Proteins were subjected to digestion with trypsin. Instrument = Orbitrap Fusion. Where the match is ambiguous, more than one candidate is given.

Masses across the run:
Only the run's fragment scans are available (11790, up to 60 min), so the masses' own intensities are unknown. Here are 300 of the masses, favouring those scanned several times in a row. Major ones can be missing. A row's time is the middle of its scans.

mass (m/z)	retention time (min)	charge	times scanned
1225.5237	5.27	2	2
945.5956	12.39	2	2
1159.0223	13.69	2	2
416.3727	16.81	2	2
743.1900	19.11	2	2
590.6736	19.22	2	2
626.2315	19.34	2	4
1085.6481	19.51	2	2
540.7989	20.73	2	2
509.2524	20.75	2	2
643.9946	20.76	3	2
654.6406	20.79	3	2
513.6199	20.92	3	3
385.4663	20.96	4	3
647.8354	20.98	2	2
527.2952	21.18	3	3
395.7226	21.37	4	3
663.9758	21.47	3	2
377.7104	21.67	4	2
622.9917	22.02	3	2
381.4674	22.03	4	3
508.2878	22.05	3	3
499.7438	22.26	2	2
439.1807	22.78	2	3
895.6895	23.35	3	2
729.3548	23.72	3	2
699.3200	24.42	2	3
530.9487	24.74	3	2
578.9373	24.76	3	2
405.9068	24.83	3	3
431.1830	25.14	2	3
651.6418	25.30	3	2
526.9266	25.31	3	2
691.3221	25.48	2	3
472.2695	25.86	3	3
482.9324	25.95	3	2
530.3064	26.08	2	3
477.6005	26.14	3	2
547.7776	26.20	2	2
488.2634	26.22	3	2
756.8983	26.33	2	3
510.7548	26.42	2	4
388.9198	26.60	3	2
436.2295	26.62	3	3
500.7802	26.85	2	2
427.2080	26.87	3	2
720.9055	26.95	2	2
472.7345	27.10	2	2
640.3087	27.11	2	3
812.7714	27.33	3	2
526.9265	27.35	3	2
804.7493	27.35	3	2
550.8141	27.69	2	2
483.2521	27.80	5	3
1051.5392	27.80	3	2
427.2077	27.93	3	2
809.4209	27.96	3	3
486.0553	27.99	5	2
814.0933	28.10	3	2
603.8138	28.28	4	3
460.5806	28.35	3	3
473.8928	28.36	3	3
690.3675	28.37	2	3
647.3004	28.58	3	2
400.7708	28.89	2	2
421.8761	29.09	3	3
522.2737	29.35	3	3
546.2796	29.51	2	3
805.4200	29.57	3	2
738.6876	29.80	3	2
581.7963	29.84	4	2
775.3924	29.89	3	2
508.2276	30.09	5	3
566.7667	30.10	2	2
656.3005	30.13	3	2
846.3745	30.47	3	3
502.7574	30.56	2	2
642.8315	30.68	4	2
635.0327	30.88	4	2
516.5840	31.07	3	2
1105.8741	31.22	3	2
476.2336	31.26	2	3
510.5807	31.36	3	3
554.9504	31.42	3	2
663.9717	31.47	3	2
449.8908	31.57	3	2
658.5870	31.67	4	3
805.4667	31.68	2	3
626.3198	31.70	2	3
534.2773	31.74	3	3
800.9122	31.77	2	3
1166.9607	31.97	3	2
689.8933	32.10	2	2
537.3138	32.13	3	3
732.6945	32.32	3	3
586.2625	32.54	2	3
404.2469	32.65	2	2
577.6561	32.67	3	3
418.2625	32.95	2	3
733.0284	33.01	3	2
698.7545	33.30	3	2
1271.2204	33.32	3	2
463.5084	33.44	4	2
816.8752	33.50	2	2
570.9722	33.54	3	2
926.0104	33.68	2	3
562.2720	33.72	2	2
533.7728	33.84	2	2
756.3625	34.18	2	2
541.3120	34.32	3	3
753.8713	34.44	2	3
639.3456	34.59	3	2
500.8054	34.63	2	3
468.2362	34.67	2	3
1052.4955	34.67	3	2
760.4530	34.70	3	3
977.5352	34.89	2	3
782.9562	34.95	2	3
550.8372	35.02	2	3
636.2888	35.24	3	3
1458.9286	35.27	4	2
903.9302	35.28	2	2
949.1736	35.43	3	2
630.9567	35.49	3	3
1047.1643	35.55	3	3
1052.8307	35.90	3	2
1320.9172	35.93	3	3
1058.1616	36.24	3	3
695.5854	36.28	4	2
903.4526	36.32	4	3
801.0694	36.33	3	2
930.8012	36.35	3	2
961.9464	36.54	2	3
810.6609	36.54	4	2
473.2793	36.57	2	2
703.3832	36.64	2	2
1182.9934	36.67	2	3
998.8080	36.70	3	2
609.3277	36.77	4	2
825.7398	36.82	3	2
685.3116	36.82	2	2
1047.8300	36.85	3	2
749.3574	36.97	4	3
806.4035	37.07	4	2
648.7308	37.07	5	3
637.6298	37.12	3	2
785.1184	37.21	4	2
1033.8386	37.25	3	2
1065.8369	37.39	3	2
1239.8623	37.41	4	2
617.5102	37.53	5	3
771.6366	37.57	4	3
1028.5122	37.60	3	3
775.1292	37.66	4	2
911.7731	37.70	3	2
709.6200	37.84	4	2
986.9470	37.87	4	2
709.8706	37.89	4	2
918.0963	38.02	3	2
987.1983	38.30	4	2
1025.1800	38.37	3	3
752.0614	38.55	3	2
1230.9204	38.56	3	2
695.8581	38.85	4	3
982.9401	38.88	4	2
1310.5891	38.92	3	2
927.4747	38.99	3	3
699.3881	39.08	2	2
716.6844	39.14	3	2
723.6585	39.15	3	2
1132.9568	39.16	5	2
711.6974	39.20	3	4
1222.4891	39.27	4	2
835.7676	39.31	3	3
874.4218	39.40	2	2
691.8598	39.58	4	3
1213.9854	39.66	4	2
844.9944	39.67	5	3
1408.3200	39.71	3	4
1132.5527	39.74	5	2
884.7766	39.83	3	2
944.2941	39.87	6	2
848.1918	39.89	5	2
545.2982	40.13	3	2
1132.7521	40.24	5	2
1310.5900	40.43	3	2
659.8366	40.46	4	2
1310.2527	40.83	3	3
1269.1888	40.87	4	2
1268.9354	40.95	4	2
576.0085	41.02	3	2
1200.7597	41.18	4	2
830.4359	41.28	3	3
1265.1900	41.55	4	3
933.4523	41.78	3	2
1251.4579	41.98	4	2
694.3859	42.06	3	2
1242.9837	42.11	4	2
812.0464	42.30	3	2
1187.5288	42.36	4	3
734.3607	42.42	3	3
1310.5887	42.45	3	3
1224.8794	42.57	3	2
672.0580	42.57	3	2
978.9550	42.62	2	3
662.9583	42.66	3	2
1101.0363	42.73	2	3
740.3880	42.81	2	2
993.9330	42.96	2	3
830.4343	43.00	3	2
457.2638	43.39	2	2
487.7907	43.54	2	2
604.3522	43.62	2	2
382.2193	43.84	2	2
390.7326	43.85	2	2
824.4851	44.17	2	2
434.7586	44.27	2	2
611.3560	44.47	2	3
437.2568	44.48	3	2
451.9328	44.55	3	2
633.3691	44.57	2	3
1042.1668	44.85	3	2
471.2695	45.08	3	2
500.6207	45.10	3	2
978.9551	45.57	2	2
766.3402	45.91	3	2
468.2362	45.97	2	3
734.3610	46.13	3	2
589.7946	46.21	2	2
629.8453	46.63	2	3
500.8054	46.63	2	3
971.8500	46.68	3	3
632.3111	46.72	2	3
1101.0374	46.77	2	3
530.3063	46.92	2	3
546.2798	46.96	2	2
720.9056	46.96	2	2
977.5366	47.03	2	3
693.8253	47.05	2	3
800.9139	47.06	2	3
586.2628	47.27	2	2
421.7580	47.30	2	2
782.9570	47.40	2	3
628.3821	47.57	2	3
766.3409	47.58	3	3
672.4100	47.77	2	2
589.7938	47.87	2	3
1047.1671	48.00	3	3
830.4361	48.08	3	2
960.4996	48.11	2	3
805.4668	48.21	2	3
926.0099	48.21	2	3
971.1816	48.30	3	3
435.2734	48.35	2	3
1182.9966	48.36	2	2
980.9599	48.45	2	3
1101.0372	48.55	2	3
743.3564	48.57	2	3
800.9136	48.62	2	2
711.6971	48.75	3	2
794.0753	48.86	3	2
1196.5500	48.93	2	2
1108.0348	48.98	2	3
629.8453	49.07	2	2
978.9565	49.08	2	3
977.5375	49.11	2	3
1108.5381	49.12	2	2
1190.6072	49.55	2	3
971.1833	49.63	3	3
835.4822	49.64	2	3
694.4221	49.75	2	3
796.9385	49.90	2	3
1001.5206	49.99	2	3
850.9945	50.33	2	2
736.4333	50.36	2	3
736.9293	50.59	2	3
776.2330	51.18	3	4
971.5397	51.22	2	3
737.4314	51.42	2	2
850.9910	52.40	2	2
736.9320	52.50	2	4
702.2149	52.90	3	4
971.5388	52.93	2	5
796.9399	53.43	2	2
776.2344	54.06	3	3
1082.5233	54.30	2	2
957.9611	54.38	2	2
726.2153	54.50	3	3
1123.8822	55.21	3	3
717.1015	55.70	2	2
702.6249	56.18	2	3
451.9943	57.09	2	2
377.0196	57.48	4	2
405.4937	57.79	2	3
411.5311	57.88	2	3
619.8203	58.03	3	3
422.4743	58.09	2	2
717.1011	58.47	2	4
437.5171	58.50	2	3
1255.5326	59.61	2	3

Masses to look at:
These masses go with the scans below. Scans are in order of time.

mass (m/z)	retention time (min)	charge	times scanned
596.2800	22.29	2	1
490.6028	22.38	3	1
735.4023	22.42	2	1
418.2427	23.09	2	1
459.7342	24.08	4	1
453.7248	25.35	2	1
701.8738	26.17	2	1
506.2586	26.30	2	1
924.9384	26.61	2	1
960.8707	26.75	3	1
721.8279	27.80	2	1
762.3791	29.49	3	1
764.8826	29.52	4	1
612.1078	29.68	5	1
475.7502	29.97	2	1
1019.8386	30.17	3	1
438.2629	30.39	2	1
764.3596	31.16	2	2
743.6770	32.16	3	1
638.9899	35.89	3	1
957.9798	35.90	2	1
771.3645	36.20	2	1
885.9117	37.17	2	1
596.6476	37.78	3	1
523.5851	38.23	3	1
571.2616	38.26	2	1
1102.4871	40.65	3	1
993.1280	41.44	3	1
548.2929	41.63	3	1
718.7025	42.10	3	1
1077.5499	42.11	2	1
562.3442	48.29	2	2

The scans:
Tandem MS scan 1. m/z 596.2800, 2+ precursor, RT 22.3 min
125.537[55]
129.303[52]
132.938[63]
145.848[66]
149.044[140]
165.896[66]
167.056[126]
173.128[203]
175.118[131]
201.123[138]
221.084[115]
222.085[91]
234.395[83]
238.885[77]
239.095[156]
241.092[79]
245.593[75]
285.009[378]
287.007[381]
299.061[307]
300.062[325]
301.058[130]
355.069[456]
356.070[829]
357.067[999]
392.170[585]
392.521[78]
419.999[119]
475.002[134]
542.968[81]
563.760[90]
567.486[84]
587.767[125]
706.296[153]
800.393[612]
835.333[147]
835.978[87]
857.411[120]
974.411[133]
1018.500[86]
Proposed sequence: SLREQADGC[Carbamidomethyl]R, probability 99%
Peak identities:
a2+ 173.128
y1+ 175.118
b2+ 201.123
y3+ 392.170
prec-NH3++ 587.767
y6+ 706.296
b7+ 800.393
y7+ 835.333
b8+ 857.411
y8-NH3+ 974.411

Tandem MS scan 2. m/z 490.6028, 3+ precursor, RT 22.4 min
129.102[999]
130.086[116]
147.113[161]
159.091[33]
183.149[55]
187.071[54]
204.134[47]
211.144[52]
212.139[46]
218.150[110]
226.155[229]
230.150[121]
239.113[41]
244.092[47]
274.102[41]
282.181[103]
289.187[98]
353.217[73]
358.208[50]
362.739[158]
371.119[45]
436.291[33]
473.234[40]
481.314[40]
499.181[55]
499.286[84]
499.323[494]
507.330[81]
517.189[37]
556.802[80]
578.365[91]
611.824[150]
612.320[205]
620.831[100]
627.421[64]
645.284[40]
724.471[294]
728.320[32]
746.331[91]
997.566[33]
Proposed sequence: TKQDSGEPKPLAAK, probability 99%
Peak identities:
y1-H2O+ 129.102
y1-NH3+ 130.086
y1+ 147.113
PL-CO internal 183.149
GE internal 187.071
PL internal 211.144
b2-H2O+ 212.139
y2+ 218.150
PK internal 226.155
b2+ 230.150
QD internal 244.092
SGE internal 274.102
PLA internal 282.181
y3+ 289.187
PLAA internal 353.217
b3+ 358.208
y7++ 362.739
PKPL internal 436.291
b4+ 473.234
y10++ 499.286
y5+ 499.323
PKPLA internal 507.330
y11++ 556.802
PKPLAA internal 578.365
y12-H2O++ 611.824
y12-NH3++ 612.320
y12++ 620.831
y6+ 627.421
y7+ 724.471
b7-H2O+ 728.320
b7+ 746.331
y10+ 997.566

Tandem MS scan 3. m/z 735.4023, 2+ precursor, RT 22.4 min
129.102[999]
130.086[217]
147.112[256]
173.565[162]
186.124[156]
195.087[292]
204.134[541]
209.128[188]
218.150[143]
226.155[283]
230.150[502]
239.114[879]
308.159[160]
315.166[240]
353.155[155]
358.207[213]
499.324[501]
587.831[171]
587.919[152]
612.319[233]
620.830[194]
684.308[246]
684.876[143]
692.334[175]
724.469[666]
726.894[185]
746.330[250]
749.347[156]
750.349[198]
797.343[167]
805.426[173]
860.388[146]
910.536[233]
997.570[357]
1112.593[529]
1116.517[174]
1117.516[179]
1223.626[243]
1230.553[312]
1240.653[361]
The same neutral mass as scan 2, at another charge and at about the same time. The peaks in common include scan 2's b3+, b7+, y1+, y2+, y5+, y7+, y10+ and y12++.
Proposed sequence: TKQDSGEPKPLAAK, probability 99%
Peak identities:
y1-H2O+ 129.102
y1-NH3+ 130.086
y1+ 147.112
y2+ 218.150
PK internal 226.155
b2+ 230.150
b3+ 358.207
y5+ 499.324
y12-NH3++ 612.319
y12++ 620.830
y13++ 684.876
y7+ 724.469
prec-NH3++ 726.894
b7+ 746.330
y9+ 910.536
y10+ 997.570
y11+ 1112.593
y12-NH3+ 1223.626
y12+ 1240.653

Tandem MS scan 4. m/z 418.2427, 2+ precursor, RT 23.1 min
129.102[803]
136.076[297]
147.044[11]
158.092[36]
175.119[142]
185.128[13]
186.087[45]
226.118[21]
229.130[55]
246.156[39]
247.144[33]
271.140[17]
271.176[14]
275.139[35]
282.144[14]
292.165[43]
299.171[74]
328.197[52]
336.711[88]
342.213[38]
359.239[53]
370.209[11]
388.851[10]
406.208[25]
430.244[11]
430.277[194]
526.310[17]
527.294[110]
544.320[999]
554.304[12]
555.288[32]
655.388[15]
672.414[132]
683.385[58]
Proposed sequence: YKNALAR, probability 99%
Peak identities:
imm. Y 136.076
y1-NH3+ 158.092
y1+ 175.119
AL internal 185.128
NA internal 186.087
y2-NH3+ 229.130
y2+ 246.156
b2-NH3+ 275.139
b2+ 292.165
NAL internal 299.171
y6-NH3++ 328.197
y6++ 336.711
y3-NH3+ 342.213
y3+ 359.239
NALA internal 370.209
b3+ 406.208
y4+ 430.277
y5-NH3+ 527.294
y5+ 544.320
y6-NH3+ 655.388
y6+ 672.414

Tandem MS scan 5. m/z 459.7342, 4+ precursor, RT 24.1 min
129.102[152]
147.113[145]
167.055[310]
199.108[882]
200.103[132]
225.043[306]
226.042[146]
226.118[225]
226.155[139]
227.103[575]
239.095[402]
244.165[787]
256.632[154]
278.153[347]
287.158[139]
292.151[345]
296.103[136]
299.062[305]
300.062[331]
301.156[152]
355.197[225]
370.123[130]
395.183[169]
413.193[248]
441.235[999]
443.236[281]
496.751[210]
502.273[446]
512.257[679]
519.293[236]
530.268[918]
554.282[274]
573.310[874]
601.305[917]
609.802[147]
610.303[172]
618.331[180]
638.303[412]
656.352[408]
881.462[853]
Proposed sequence: SR[Methyl]GAGSAQPEPQHFQPK, probability 85%
Peak identities:
y1-H2O+ 129.102
y1+ 147.113
PE-CO internal 199.108
AQ internal 200.103
QP internal 226.118
y2-H2O+ 226.155
PE internal 227.103
y2+ 244.165
b6-H2O++ 256.632
b7-H2O++ 292.151
b7++ 301.156
y3-NH3+ 355.197
QHF internal 413.193
y7++ 441.235
b5+ 443.236
y8-H2O++ 496.751
a6+ 502.273
b6-H2O+ 512.257
y4+ 519.293
b6+ 530.268
y9++ 554.282
a7+ 573.310
b7+ 601.305
y10-NH3++ 609.802
y10-NH3++ 13C 610.303
PQHFQ internal 638.303
y5+ 656.352
y7+ 881.462

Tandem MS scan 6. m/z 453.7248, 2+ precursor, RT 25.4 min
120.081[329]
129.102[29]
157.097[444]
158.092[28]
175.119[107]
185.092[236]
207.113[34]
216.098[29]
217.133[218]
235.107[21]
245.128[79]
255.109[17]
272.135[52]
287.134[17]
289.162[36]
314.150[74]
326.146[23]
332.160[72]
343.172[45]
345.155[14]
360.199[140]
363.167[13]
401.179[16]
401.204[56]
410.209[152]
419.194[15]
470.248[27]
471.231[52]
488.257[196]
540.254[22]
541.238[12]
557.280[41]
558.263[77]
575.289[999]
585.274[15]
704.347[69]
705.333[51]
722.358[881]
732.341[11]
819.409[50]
Proposed sequence: SPFSQANR, probability 99%
Peak identities:
imm. F 120.081
a2+ 157.097
y1-NH3+ 158.092
y1+ 175.119
b2+ 185.092
FS-CO internal 207.113
SQ internal 216.098
PF-CO internal 217.133
FS internal 235.107
PF internal 245.128
y2-NH3+ 272.135
SQA internal 287.134
y2+ 289.162
b3-H2O+ 314.150
b3+ 332.160
y3-NH3+ 343.172
FSQ-H2O internal 345.155
y3+ 360.199
FSQ internal 363.167
b4-H2O+ 401.179
y7-H2O++ 401.204
y7++ 410.209
b4+ 419.194
y4-H2O+ 470.248
y4-NH3+ 471.231
y4+ 488.257
y5-H2O+ 557.280
y5-NH3+ 558.263
y5+ 575.289
y6-H2O+ 704.347
y6-NH3+ 705.333
y6+ 722.358
y7+ 819.409

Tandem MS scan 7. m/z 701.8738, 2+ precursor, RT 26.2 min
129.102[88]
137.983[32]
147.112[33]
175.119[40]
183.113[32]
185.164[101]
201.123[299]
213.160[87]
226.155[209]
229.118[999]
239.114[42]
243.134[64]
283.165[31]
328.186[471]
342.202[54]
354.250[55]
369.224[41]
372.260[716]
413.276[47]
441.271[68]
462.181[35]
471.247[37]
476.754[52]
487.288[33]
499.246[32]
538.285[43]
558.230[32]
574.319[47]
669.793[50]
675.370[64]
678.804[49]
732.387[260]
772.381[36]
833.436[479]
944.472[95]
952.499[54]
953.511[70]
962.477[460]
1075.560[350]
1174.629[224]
Proposed sequence: VEVLETGTSDPKK, probability 99%
Peak identities:
y1-H2O+ 129.102
y1+ 147.112
VL-CO internal 185.164
a2+ 201.123
VL internal 213.160
PK internal 226.155
b2+ 229.118
LE internal 243.134
b3+ 328.186
EVL internal 342.202
y3-H2O+ 354.250
y3+ 372.260
a4+ 413.276
b4+ 441.271
EVLE internal 471.247
y4+ 487.288
y10++ 538.285
y5+ 574.319
y6+ 675.370
y7+ 732.387
y8+ 833.436
y9-H2O+ 944.472
y9+ 962.477
y10+ 1075.560
y11+ 1174.629

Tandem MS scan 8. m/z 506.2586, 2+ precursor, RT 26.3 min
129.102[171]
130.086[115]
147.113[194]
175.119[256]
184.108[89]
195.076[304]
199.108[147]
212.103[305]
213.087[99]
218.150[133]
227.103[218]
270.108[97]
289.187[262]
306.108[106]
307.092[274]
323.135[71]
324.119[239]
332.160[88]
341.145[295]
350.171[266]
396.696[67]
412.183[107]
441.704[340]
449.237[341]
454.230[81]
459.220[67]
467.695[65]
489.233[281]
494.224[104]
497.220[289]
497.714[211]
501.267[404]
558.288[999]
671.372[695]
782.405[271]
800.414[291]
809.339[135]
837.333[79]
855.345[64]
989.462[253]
Proposed sequence: NPELGPDAAK, probability 99%
Peak identities:
y1-H2O+ 129.102
y1-NH3+ 130.086
y1+ 147.113
a2+ 184.108
b2-NH3+ 195.076
PE-CO internal 199.108
b2+ 212.103
PD internal 213.087
y2+ 218.150
PE internal 227.103
GPD internal 270.108
y3+ 289.187
b3-H2O+ 323.135
b3-NH3+ 324.119
b3+ 341.145
y9++ 449.237
b4+ 454.230
b5-NH3+ 494.224
y5+ 501.267
y6+ 558.288
y7+ 671.372
y8-H2O+ 782.405
y8+ 800.414

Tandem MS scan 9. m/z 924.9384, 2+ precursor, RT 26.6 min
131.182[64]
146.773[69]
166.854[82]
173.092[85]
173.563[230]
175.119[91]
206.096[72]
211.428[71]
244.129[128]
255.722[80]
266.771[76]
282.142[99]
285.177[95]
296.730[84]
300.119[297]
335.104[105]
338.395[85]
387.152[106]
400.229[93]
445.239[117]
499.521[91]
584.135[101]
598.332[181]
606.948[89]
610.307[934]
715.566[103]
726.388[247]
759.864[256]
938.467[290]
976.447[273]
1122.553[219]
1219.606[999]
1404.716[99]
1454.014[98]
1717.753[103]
Proposed sequence: TAASPSDPPSPDQPTPQR, probability 99%
Peak identities:
b2+ 173.092
y1+ 175.119
b3+ 244.129
PSD internal 300.119
SPSD internal 387.152
y3+ 400.229
y5+ 598.332
y11++ 610.307
y6+ 726.388
y14++ 759.864
y8+ 938.467
y10+ 1122.553
y11+ 1219.606

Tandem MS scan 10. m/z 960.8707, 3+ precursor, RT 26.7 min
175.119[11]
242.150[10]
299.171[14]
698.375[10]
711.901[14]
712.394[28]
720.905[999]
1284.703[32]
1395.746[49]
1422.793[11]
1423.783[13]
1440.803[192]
Proposed sequence: unidentified

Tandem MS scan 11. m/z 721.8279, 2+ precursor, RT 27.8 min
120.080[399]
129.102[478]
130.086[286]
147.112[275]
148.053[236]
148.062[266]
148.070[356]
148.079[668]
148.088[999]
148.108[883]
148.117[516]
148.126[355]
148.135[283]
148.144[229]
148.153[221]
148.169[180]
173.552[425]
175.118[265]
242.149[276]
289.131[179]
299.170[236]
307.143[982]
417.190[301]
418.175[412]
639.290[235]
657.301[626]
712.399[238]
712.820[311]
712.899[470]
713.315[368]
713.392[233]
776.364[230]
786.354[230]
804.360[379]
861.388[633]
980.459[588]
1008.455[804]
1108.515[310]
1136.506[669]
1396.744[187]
Proposed sequence: ERQENFGFQC[Carbamidomethyl]K, probability 99%
Peak identities:
imm. F 120.080
y1-H2O+ 129.102
y1-NH3+ 130.086
y1+ 147.112
y2-H2O+ 289.131
y2+ 307.143
y3-H2O+ 417.190
y3-NH3+ 418.175
y5+ 639.290
b5+ 657.301
prec-H2O++ 712.820
prec-NH3++ 713.315
a6+ 776.364
y6+ 786.354
b6+ 804.360
b7+ 861.388
a8+ 980.459
b8+ 1008.455
a9+ 1108.515
b9+ 1136.506

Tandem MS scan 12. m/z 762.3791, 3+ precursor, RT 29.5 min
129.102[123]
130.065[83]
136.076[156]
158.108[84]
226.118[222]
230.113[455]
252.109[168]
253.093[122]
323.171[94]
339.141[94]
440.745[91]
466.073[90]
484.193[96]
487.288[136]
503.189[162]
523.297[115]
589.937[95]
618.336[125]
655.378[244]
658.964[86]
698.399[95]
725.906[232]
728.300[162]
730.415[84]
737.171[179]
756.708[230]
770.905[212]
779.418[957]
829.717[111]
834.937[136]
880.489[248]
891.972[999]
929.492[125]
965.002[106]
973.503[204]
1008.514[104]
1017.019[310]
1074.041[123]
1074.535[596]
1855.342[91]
Proposed sequence: HN[Deamidated]SYPQPPQPYPAQRPPGPR, probability 85%
Peak identities:
imm. Y 136.076
PQ internal 226.118
b2+ 253.093
PQP internal 323.171
b4+ 503.189
y5+ 523.297
y11++ 618.336
b6+ 728.300
prec-NH3+++ 756.708
y14-NH3++ 770.905
y14++ 779.418
y15-NH3++ 834.937
y16++ 891.972
y17++ 973.503
y18-NH3++ 1008.514
y18++ 1017.019
y19++ 1074.535

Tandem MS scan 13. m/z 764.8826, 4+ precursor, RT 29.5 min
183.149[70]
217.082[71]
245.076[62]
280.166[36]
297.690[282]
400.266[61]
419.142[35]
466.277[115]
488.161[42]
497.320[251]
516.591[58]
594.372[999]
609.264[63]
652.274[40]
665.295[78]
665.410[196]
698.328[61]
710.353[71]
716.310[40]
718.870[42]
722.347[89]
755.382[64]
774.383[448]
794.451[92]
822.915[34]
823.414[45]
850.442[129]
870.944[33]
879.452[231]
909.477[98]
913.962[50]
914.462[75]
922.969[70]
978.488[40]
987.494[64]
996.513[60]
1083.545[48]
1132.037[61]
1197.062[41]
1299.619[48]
Proposed sequence: APTSHDLKPPNNFQPISESSDEAPPPRK, probability 99%
Peak identities:
SE internal 217.082
DE internal 245.076
y5++ 297.690
y3+ 400.266
ESSD internal 419.142
y4+ 497.320
b14+++ 516.591
y5+ 594.372
b6+ 609.264
y6+ 665.410
PPNNFQ internal 698.328
b13++ 710.353
b7+ 722.347
y14++ 755.382
b14++ 774.383
y7+ 794.451
b15++ 822.915
b15++ 13C 823.414
b8+ 850.442
b16-NH3++ 870.944
b16++ 879.452
y8+ 909.477
b17-H2O++ 913.962
b17-NH3++ 914.462
b17++ 922.969
b18++ 987.494
y9+ 996.513
y10+ 1083.545
b21++ 1132.037
y12+ 1299.619

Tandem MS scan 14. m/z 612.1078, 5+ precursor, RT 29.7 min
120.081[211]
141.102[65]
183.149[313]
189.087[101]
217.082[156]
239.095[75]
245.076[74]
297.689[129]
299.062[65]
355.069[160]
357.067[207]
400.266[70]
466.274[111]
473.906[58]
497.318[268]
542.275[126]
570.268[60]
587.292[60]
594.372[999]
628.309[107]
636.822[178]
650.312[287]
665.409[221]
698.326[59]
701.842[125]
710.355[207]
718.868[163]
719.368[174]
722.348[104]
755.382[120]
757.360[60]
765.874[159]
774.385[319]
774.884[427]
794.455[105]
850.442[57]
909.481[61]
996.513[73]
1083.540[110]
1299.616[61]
Same neutral mass as scan 13, at another charge and at about the same time. Shared peaks include scan 13's y5++, y6+, y7+, y8+, y9+, y10+, y12+ and y14++.
Proposed sequence: APTSHDLKPPNNFQPISESSDEAPPPRK, probability 99%
Peak identities:
imm. F 120.081
a2+ 141.102
TS internal 189.087
SE internal 217.082
DE internal 245.076
y5++ 297.689
y3+ 400.266
b13+++ 473.906
y4+ 497.318
y10++ 542.275
PPNNF internal 570.268
y5+ 594.372
b12-NH3++ 628.309
b12++ 636.822
y12++ 650.312
y6+ 665.409
PPNNFQ internal 698.326
b13-NH3++ 701.842
b13++ 710.355
b7+ 722.348
y14++ 755.382
b14-NH3++ 765.874
b14++ 774.385
b14++ 13C 774.884
y7+ 794.455
b8+ 850.442
y8+ 909.481
y9+ 996.513
y10+ 1083.540
y12+ 1299.616

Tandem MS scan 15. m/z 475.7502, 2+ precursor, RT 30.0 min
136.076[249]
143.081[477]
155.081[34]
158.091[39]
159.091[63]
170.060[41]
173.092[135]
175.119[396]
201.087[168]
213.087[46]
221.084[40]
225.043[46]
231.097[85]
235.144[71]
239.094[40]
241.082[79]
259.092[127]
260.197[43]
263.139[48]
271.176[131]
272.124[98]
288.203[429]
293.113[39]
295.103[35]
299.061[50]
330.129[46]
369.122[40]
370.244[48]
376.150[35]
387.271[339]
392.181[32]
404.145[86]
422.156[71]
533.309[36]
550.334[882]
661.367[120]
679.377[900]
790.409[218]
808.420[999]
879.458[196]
Proposed sequence: AAEEYVLR, probability 99%
Peak identities:
imm. Y 136.076
b2+ 143.081
y1-NH3+ 158.091
AE-CO internal 173.092
y1+ 175.119
AE internal 201.087
EE-CO internal 231.097
YV-CO internal 235.144
EE-H2O internal 241.082
EE internal 259.092
YV internal 263.139
y2-NH3+ 271.176
b3+ 272.124
y2+ 288.203
EY internal 293.113
AEE internal 330.129
y3-NH3+ 370.244
y3+ 387.271
EYV internal 392.181
EEY-H2O internal 404.145
EEY internal 422.156
y4-NH3+ 533.309
y4+ 550.334
y5-H2O+ 661.367
y5+ 679.377
y6-H2O+ 790.409
y6+ 808.420
y7+ 879.458

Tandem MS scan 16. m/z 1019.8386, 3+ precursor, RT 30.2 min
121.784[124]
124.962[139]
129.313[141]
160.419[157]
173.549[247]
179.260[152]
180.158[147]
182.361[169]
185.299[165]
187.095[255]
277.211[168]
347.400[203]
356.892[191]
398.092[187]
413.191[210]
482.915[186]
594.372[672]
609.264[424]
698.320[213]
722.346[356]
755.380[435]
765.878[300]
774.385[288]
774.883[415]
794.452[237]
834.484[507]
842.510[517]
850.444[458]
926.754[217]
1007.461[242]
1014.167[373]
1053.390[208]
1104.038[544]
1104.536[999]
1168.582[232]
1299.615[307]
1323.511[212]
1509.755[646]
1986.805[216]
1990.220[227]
Proposed sequence: APTSHDLKPPN[Deamidated]NFQPISESSDEAPPPRK, probability 30%; alternatively APTSHDLKPPNN[Deamidated]FQPISESSDEAPPPRK, probability 20%; alternatively APTSHDLKPPNNFQPISESSDEAPPPRK as its M+1 isotope, probability 20%; alternatively APTSHDLKPPNNFQ[Deamidated]PISESSDEAPPPRK, probability 15%
Peak identities for the first candidate:
y5+ 594.372
b6+ 609.264
b7+ 722.346
y14++ 755.380
b14-H2O++ 765.878
b14++ 774.883
y7+ 794.452
b8+ 850.444
prec-NH3+++ 1014.167
y20++ 1104.536
y21++ 1168.582
y12+ 1299.615
y14+ 1509.755

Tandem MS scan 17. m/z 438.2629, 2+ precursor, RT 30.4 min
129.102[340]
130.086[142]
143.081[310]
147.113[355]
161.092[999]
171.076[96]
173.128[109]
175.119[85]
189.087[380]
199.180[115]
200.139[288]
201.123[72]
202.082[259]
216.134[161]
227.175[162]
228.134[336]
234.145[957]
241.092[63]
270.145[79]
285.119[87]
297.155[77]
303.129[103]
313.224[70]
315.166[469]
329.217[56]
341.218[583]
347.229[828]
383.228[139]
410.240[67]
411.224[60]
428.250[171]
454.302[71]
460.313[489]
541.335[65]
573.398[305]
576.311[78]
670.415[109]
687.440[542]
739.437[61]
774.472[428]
Proposed sequence: TSNLLLSK, probability 99%
Peak identities:
y1-H2O+ 129.102
y1-NH3+ 130.086
y1+ 147.113
a2+ 161.092
b2-H2O+ 171.076
LS-CO internal 173.128
b2+ 189.087
LL-CO internal 199.180
NL-CO internal 200.139
LS internal 201.123
SN internal 202.082
y2-H2O+ 216.134
LL internal 227.175
NL internal 228.134
y2+ 234.145
b3-H2O+ 285.119
SNL-H2O internal 297.155
b3+ 303.129
SNL internal 315.166
y3-H2O+ 329.217
NLL internal 341.218
y3+ 347.229
SNLL internal 428.250
NLLL internal 454.302
y4+ 460.313
y5+ 573.398
y6-NH3+ 670.415
y6+ 687.440
y7+ 774.472

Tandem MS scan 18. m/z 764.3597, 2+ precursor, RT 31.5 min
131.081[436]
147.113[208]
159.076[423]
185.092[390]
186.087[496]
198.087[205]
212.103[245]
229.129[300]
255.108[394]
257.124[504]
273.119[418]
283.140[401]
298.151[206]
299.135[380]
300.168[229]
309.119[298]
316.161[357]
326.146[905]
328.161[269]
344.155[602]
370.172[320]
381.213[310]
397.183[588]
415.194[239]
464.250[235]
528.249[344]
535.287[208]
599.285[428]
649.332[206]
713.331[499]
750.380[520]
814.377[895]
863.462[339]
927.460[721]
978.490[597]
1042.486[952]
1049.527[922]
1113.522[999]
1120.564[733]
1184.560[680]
Proposed sequence: SAGGAAADLTNAM[Oxidation]YAK, probability 99%
Peak identities:
a2+ 131.081
y1+ 147.113
b2+ 159.076
NA internal 186.087
b3-H2O+ 198.087
b4-H2O+ 255.108
AGGA internal 257.124
b4+ 273.119
a5+ 316.161
b5-H2O+ 326.146
b5+ 344.155
y3+ 381.213
b6-H2O+ 397.183
b6+ 415.194
y4-CH4SO+ 464.250
y4+ 528.249
y5-CH4SO+ 535.287
y5+ 599.285
y6-CH4SO+ 649.332
y6+ 713.331
y7-CH4SO+ 750.380
y7+ 814.377
y8-CH4SO+ 863.462
y8+ 927.460
y9-CH4SO+ 978.490
y9+ 1042.486
y10-CH4SO+ 1049.527
y10+ 1113.522
y11-CH4SO+ 1120.564
y11+ 1184.560

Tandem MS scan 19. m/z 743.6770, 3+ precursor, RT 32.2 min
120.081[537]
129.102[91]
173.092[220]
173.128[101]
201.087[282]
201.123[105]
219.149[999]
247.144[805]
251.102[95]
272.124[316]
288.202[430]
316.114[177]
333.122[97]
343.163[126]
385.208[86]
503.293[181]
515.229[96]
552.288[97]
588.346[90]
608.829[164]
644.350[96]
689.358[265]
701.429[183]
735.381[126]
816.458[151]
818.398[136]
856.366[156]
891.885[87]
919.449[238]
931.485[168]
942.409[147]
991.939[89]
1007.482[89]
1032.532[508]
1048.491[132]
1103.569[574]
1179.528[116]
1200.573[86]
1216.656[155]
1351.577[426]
Proposed sequence: VFVTAC[Carbamidomethyl]TVGDMETEGEGNGKK, probability 99%
Peak identities:
imm. F 120.081
y1-H2O+ 129.102
TA internal 173.092
VT-CO internal 173.128
VT internal 201.123
a2+ 219.149
b2+ 247.144
EGE internal 316.114
TAC[Carbamidomethyl] internal 333.122
y5+ 503.293
y7+ 689.358
y8+ 818.398
y16++ 856.366
y17++ 891.885
y9+ 919.449
y18++ 942.409
y19++ 991.939
y10+ 1048.491
y11+ 1179.528
y13+ 1351.577
Probable co-eluting peptide: EAALATDDLGKDLR [z=2] - b2+ 201.087, b3+ 272.124, y2+ 288.202, b4+ 385.208, y5+ 588.346, y6+ 701.429, y7+ 816.458, y8+ 931.485, y9+ 1032.532, y10+ 1103.569, b12+ 1200.573, y11+ 1216.656

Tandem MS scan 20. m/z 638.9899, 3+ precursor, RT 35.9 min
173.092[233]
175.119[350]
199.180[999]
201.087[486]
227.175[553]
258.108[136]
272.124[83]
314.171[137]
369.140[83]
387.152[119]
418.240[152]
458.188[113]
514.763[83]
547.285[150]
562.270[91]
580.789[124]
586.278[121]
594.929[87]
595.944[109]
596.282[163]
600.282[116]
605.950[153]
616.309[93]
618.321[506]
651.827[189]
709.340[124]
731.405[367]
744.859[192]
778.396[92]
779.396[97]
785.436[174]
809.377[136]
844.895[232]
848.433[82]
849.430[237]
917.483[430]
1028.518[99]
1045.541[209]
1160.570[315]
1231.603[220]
Proposed sequence: LLAEADAADQWIAEKDR, probability 99%
Peak identities:
AE-CO internal 173.092
y1+ 175.119
a2+ 199.180
AE internal 201.087
b2+ 227.175
ADA internal 258.108
AEA internal 272.124
LAE internal 314.171
AEAD internal 387.152
y3+ 418.240
y8-NH3++ 514.763
y4+ 547.285
y9++ 580.789
y10++ 616.309
y5+ 618.321
y11++ 651.827
y12++ 709.340
y6+ 731.405
y13++ 744.859
y14++ 809.377
y15++ 844.895
y7+ 917.483
y8-NH3+ 1028.518
y8+ 1045.541
y9+ 1160.570
y10+ 1231.603

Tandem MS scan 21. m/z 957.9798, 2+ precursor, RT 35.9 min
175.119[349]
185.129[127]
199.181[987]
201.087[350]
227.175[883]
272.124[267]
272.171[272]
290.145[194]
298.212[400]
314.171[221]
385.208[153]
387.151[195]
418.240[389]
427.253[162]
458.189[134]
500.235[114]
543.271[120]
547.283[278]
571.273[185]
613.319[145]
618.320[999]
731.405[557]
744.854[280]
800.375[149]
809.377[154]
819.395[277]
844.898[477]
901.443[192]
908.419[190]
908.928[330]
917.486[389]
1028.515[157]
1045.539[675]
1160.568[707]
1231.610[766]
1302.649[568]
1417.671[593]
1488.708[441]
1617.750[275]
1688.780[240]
Same neutral mass as scan 20, in a different charge state and at about the same time. Shared peaks include scan 20's y6+, y7+, y8+, y9+, y10+, y13++, y14++ and y15++.
Proposed sequence: LLAEADAADQWIAEKDR, probability 99%
Peak identities:
y1+ 175.119
LA internal 185.129
a2+ 199.181
AE internal 201.087
b2+ 227.175
AEA internal 272.124
y2+ 290.145
b3+ 298.212
LAE internal 314.171
LAEA internal 385.208
AEAD internal 387.151
y3+ 418.240
b4+ 427.253
y4+ 547.283
b6+ 613.319
y5+ 618.320
y6+ 731.405
y13++ 744.854
y14-H2O++ 800.375
y14++ 809.377
y15++ 844.898
y16++ 901.443
y7+ 917.486
y8-NH3+ 1028.515
y8+ 1045.539
y9+ 1160.568
y10+ 1231.610
y11+ 1302.649
y12+ 1417.671
y13+ 1488.708
y14+ 1617.750
y15+ 1688.780

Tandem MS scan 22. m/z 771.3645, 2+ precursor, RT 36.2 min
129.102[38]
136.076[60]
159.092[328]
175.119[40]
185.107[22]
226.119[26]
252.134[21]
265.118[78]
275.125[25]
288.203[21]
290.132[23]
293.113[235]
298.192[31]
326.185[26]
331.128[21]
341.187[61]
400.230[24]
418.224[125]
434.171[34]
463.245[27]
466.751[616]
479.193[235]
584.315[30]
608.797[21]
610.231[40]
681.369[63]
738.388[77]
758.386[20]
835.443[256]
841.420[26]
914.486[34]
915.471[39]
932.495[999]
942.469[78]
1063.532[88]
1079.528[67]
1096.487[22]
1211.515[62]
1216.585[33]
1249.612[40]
Proposed sequence: YEWMPPGPPSPQR, probability 99%
Peak identities:
imm. Y 136.076
imm. W 159.092
y1+ 175.119
PQ internal 226.119
PPG internal 252.134
a2+ 265.118
b2+ 293.113
y6++ 341.187
y3+ 400.230
y8++ 418.224
y9++ 466.751
b3+ 479.193
y5+ 584.315
b4+ 610.231
y6+ 681.369
y7+ 738.388
y8+ 835.443
y9-H2O+ 914.486
y9-NH3+ 915.471
y9+ 932.495
y10+ 1063.532
y11+ 1249.612

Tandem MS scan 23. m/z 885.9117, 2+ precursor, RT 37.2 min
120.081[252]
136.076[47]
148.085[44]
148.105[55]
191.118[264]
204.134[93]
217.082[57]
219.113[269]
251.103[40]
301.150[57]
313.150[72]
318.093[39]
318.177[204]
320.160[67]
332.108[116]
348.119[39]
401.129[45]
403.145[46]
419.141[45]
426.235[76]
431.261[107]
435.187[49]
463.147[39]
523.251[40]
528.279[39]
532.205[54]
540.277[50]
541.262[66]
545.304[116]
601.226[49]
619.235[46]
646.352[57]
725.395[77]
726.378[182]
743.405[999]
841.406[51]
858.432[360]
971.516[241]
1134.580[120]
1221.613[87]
Proposed sequence: FATDDSYLDPTNLNGK, probability 99%
Peak identities:
imm. F 120.081
imm. Y 136.076
a2+ 191.118
y2+ 204.134
TD internal 217.082
b2+ 219.113
SY internal 251.103
y3-NH3+ 301.150
PTN internal 313.150
DDS internal 318.093
y3+ 318.177
b3+ 320.160
TDD internal 332.108
ATDD internal 403.145
TDDS internal 419.141
PTNL internal 426.235
y4+ 431.261
b4+ 435.187
y5-NH3+ 528.279
b5-H2O+ 532.205
PTNLN internal 540.277
y5+ 545.304
b6-H2O+ 619.235
y6+ 646.352
y7-H2O+ 725.395
y7-NH3+ 726.378
y7+ 743.405
y8-NH3+ 841.406
y8+ 858.432
y9+ 971.516
y10+ 1134.580
y11+ 1221.613

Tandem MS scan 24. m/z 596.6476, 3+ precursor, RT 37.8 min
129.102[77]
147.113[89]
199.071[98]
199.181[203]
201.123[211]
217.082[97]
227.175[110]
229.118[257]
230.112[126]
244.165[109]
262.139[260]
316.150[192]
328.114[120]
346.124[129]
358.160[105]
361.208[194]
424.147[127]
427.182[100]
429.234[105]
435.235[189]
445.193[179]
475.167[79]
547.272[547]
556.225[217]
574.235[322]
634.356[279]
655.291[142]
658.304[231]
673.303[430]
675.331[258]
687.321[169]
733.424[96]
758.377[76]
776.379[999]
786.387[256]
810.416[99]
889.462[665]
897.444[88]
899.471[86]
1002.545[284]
Proposed sequence: VEESEVIIITQGEVDK, probability 99%
Peak identities:
y1-H2O+ 129.102
y1+ 147.113
ES-H2O internal 199.071
II-CO internal 199.181
a2+ 201.123
ES internal 217.082
II internal 227.175
b2+ 229.118
TQ internal 230.112
y2+ 262.139
SEV internal 316.150
EES-H2O internal 328.114
EES internal 346.124
b3+ 358.160
y3+ 361.208
b4-H2O+ 427.182
SEVI internal 429.234
b4+ 445.193
EESE internal 475.167
y5+ 547.272
b5-H2O+ 556.225
b5+ 574.235
b6-H2O+ 655.291
y6-NH3+ 658.304
b6+ 673.303
y6+ 675.331
y7+ 776.379
b7+ 786.387
y8+ 889.462
b8+ 899.471
y9+ 1002.545

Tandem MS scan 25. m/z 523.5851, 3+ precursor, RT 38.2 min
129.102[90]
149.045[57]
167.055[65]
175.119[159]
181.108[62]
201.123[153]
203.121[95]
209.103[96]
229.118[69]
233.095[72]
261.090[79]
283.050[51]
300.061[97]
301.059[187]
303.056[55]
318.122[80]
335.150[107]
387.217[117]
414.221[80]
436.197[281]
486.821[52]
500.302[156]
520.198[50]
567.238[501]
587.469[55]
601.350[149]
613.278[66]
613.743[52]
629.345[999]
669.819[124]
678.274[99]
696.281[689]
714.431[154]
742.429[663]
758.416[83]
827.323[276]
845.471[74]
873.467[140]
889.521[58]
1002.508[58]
Proposed sequence: RMVLELMEMTC[Carbamidomethyl]R, probability 99%
Peak identities:
y1+ 175.119
MT internal 233.095
ME internal 261.090
y2-NH3+ 318.122
y2+ 335.150
b3+ 387.217
y3+ 436.197
b4+ 500.302
y4+ 567.238
a5+ 601.350
b5+ 629.345
y5-H2O+ 678.274
y5+ 696.281
a6+ 714.431
b6+ 742.429
y6+ 827.323
a7+ 845.471
b7+ 873.467
b8+ 1002.508

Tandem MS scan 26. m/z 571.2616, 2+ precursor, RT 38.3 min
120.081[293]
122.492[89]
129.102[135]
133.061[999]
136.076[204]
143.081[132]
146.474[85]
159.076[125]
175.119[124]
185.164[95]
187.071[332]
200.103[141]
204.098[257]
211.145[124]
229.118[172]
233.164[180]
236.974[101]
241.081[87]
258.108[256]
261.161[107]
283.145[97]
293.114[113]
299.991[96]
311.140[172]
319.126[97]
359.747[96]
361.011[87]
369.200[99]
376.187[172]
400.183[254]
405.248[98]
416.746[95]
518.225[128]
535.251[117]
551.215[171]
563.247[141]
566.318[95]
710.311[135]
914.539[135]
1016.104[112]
Proposed sequence: AAQEYFIDAN, probability 99%
Peak identities:
imm. F 120.081
y1+ 133.061
imm. Y 136.076
b2+ 143.081
y2-NH3+ 187.071
AQ internal 200.103
y2+ 204.098
ID internal 229.118
FI-CO internal 233.164
QE internal 258.108
FI internal 261.161
YF-CO internal 283.145
EY internal 293.114
YF internal 311.140
y3+ 319.126
FID internal 376.187
b4+ 400.183
a5+ 535.251
b5+ 563.247
b6+ 710.311

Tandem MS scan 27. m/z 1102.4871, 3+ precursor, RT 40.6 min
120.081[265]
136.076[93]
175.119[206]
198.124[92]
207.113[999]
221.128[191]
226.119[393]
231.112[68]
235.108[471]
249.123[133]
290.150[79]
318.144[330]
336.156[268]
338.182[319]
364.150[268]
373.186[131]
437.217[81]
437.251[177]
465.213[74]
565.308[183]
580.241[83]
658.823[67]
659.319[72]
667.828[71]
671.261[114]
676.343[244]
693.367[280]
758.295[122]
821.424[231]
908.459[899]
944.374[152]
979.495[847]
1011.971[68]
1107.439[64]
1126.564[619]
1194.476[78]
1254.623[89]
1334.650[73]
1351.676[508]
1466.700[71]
Proposed sequence: SFTFDYSYWSHTSTEDPQFASQQQVYR, probability 99%
Peak identities:
imm. F 120.081
imm. Y 136.076
y1+ 175.119
PQ-CO internal 198.124
a2+ 207.113
FT-CO internal 221.128
PQ internal 226.119
FT-H2O internal 231.112
b2+ 235.108
FT internal 249.123
b3-H2O+ 318.144
b3+ 336.156
y2+ 338.182
TFD internal 364.150
PQF internal 373.186
y3+ 437.251
b4-H2O+ 465.213
y4+ 565.308
b5-H2O+ 580.241
PQFASQ internal 659.319
y11-NH3++ 667.828
y11++ 676.343
y5+ 693.367
y6+ 821.424
y7+ 908.459
y8+ 979.495
y9+ 1126.564
y10+ 1254.623
y11-NH3+ 1334.650
y11+ 1351.676
y12+ 1466.700

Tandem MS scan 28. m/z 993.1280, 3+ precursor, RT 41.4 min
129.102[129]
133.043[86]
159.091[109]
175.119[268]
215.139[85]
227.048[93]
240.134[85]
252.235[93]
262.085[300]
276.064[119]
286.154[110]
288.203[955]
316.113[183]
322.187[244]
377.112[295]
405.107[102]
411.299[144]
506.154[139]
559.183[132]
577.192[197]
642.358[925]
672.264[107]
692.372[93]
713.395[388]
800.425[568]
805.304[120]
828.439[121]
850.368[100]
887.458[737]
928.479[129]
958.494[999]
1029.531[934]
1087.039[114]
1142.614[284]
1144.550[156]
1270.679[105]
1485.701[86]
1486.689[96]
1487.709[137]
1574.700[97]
Proposed sequence: TC[Carbamidomethyl]DEALDWMAEKEQQLAASSAPAADLR, probability 99%
Peak identities:
imm. C(cam) 133.043
imm. W 159.091
y1+ 175.119
APA internal 240.134
b2+ 262.085
C[Carbamidomethyl]D internal 276.064
y2+ 288.203
DEA internal 316.113
b3+ 377.112
C[Carbamidomethyl]DE internal 405.107
b4+ 506.154
b5-H2O+ 559.183
b5+ 577.192
y6+ 642.358
b6-H2O+ 672.264
y7+ 713.395
y8+ 800.425
b7+ 805.304
y16++ 828.439
y9+ 887.458
y18++ 928.479
y10+ 958.494
y11+ 1029.531
y20++ 1087.039
y12+ 1142.614
y21++ 1144.550
y13+ 1270.679

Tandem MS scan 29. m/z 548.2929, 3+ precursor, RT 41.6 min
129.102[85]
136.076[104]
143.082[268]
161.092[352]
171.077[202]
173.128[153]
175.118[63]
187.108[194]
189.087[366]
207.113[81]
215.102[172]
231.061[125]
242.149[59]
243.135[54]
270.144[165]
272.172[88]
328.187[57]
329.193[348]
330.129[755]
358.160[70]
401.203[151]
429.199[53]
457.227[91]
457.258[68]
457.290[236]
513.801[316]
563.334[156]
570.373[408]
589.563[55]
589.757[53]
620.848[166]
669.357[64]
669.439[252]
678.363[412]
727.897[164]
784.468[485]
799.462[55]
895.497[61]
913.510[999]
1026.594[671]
Proposed sequence: STVDDVIEDVIKGPR, probability 99%
Peak identities:
a2+ 161.092
b2-H2O+ 171.077
y1+ 175.118
VD-CO internal 187.108
b2+ 189.087
VD internal 215.102
DD internal 231.061
IE internal 243.135
b3-H2O+ 270.144
y2+ 272.172
DVI internal 328.187
y3+ 329.193
VDD internal 330.129
IED internal 358.160
VDDV internal 429.199
DVIE internal 457.227
y8++ 457.258
y4+ 457.290
y9++ 513.801
y10++ 563.334
y5+ 570.373
y11++ 620.848
y12-H2O++ 669.357
y6+ 669.439
y12++ 678.363
y13++ 727.897
y7+ 784.468
y8-H2O+ 895.497
y8+ 913.510
y9+ 1026.594

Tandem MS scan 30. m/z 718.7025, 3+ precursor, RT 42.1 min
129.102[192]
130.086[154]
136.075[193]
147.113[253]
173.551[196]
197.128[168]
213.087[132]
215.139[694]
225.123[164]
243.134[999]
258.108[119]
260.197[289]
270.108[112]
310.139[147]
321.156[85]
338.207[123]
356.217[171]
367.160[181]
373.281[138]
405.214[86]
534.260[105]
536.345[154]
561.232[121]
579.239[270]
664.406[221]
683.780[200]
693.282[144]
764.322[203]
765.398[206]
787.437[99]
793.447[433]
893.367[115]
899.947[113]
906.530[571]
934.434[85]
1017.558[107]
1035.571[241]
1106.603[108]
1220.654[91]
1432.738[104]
Proposed sequence: ELLPDGPPDNAELEQYLIK, probability 99%
Peak identities:
y1-H2O+ 129.102
y1-NH3+ 130.086
imm. Y 136.075
y1+ 147.113
PD internal 213.087
a2+ 215.139
b2-H2O+ 225.123
b2+ 243.134
EQ internal 258.108
y2+ 260.197
PDG internal 270.108
PPD internal 310.139
b3-H2O+ 338.207
b3+ 356.217
PDGP internal 367.160
y3+ 373.281
QYL internal 405.214
LEQY internal 534.260
y4+ 536.345
PDGPPD internal 579.239
y5+ 664.406
y13++ 765.398
y6+ 793.447
y16++ 899.947
y7+ 906.530
y8-H2O+ 1017.558
y8+ 1035.571
y9+ 1106.603
y10+ 1220.654
y12+ 1432.738

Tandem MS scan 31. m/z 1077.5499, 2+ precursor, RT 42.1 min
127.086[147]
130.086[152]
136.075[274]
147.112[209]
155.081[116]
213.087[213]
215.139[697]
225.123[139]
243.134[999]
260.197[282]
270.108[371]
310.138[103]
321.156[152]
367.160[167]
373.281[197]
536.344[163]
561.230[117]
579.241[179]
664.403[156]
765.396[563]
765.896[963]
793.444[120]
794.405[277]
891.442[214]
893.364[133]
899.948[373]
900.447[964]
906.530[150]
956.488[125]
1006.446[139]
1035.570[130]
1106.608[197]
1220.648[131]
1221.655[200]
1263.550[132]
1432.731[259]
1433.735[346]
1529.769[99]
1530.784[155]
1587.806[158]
Same neutral mass as scan 30, in a different charge state and at about the same time. The peaks in common include that scan's y6+, y7+, y8+, y9+, y10+, y12+, y13++ and y16++.
Proposed sequence: ELLPDGPPDNAELEQYLIK, probability 99%
Peak identities:
GP-CO internal 127.086
y1-NH3+ 130.086
imm. Y 136.075
y1+ 147.112
GP internal 155.081
PD internal 213.087
a2+ 215.139
b2-H2O+ 225.123
b2+ 243.134
y2+ 260.197
PDG internal 270.108
PPD internal 310.138
PDGP internal 367.160
y3+ 373.281
y4+ 536.344
PDGPPD internal 579.241
y5+ 664.403
y13++ 765.396
y13++ 13C 765.896
y6+ 793.444
y16++ 899.948
y7+ 906.530
y17++ 956.488
y8+ 1035.570
y9+ 1106.608
y10+ 1220.648
y12+ 1432.731
y12+ 13C 1433.735

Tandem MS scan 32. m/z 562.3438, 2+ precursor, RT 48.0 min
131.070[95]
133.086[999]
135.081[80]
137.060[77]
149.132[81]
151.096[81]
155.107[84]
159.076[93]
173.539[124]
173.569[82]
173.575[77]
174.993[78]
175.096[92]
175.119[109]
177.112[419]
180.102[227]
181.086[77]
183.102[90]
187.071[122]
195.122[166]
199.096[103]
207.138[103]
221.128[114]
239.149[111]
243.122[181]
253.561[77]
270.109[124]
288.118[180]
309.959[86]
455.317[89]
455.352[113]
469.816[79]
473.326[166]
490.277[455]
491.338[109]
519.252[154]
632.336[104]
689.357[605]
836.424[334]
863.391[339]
Proposed sequence: none found

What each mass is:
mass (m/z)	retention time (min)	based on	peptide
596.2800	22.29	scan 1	SLREQADGC[Carbamidomethyl]R
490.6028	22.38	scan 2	TKQDSGEPKPLAAK
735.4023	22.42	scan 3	TKQDSGEPKPLAAK
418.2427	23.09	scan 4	YKNALAR
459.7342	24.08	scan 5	SR[Methyl]GAGSAQPEPQHFQPK
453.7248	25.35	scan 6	SPFSQANR
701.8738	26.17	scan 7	VEVLETGTSDPKK
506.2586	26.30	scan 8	NPELGPDAAK
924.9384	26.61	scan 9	TAASPSDPPSPDQPTPQR
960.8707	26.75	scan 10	unlabelled
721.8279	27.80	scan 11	ERQENFGFQC[Carbamidomethyl]K
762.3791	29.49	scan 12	HN[Deamidated]SYPQPPQPYPAQRPPGPR
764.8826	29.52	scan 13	APTSHDLKPPNNFQPISESSDEAPPPRK
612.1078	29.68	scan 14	APTSHDLKPPNNFQPISESSDEAPPPRK
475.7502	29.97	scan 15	AAEEYVLR
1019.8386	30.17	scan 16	APTSHDLKPPN[Deamidated]NFQPISESSDEAPPPRK (modification uncertain)
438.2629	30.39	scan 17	TSNLLLSK
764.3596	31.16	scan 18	SAGGAAADLTNAM[Oxidation]YAK
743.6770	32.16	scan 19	VFVTAC[Carbamidomethyl]TVGDMETEGEGNGKK
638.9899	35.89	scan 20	LLAEADAADQWIAEKDR
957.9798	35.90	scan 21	LLAEADAADQWIAEKDR
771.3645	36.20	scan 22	YEWMPPGPPSPQR
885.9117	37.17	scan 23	FATDDSYLDPTNLNGK
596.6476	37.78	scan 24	VEESEVIIITQGEVDK
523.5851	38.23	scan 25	RMVLELMEMTC[Carbamidomethyl]R
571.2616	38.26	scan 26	AAQEYFIDAN
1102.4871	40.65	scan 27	SFTFDYSYWSHTSTEDPQFASQQQVYR
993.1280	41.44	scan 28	TC[Carbamidomethyl]DEALDWMAEKEQQLAASSAPAADLR
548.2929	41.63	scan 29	STVDDVIEDVIKGPR
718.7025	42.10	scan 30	ELLPDGPPDNAELEQYLIK
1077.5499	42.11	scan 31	ELLPDGPPDNAELEQYLIK
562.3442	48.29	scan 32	unlabelled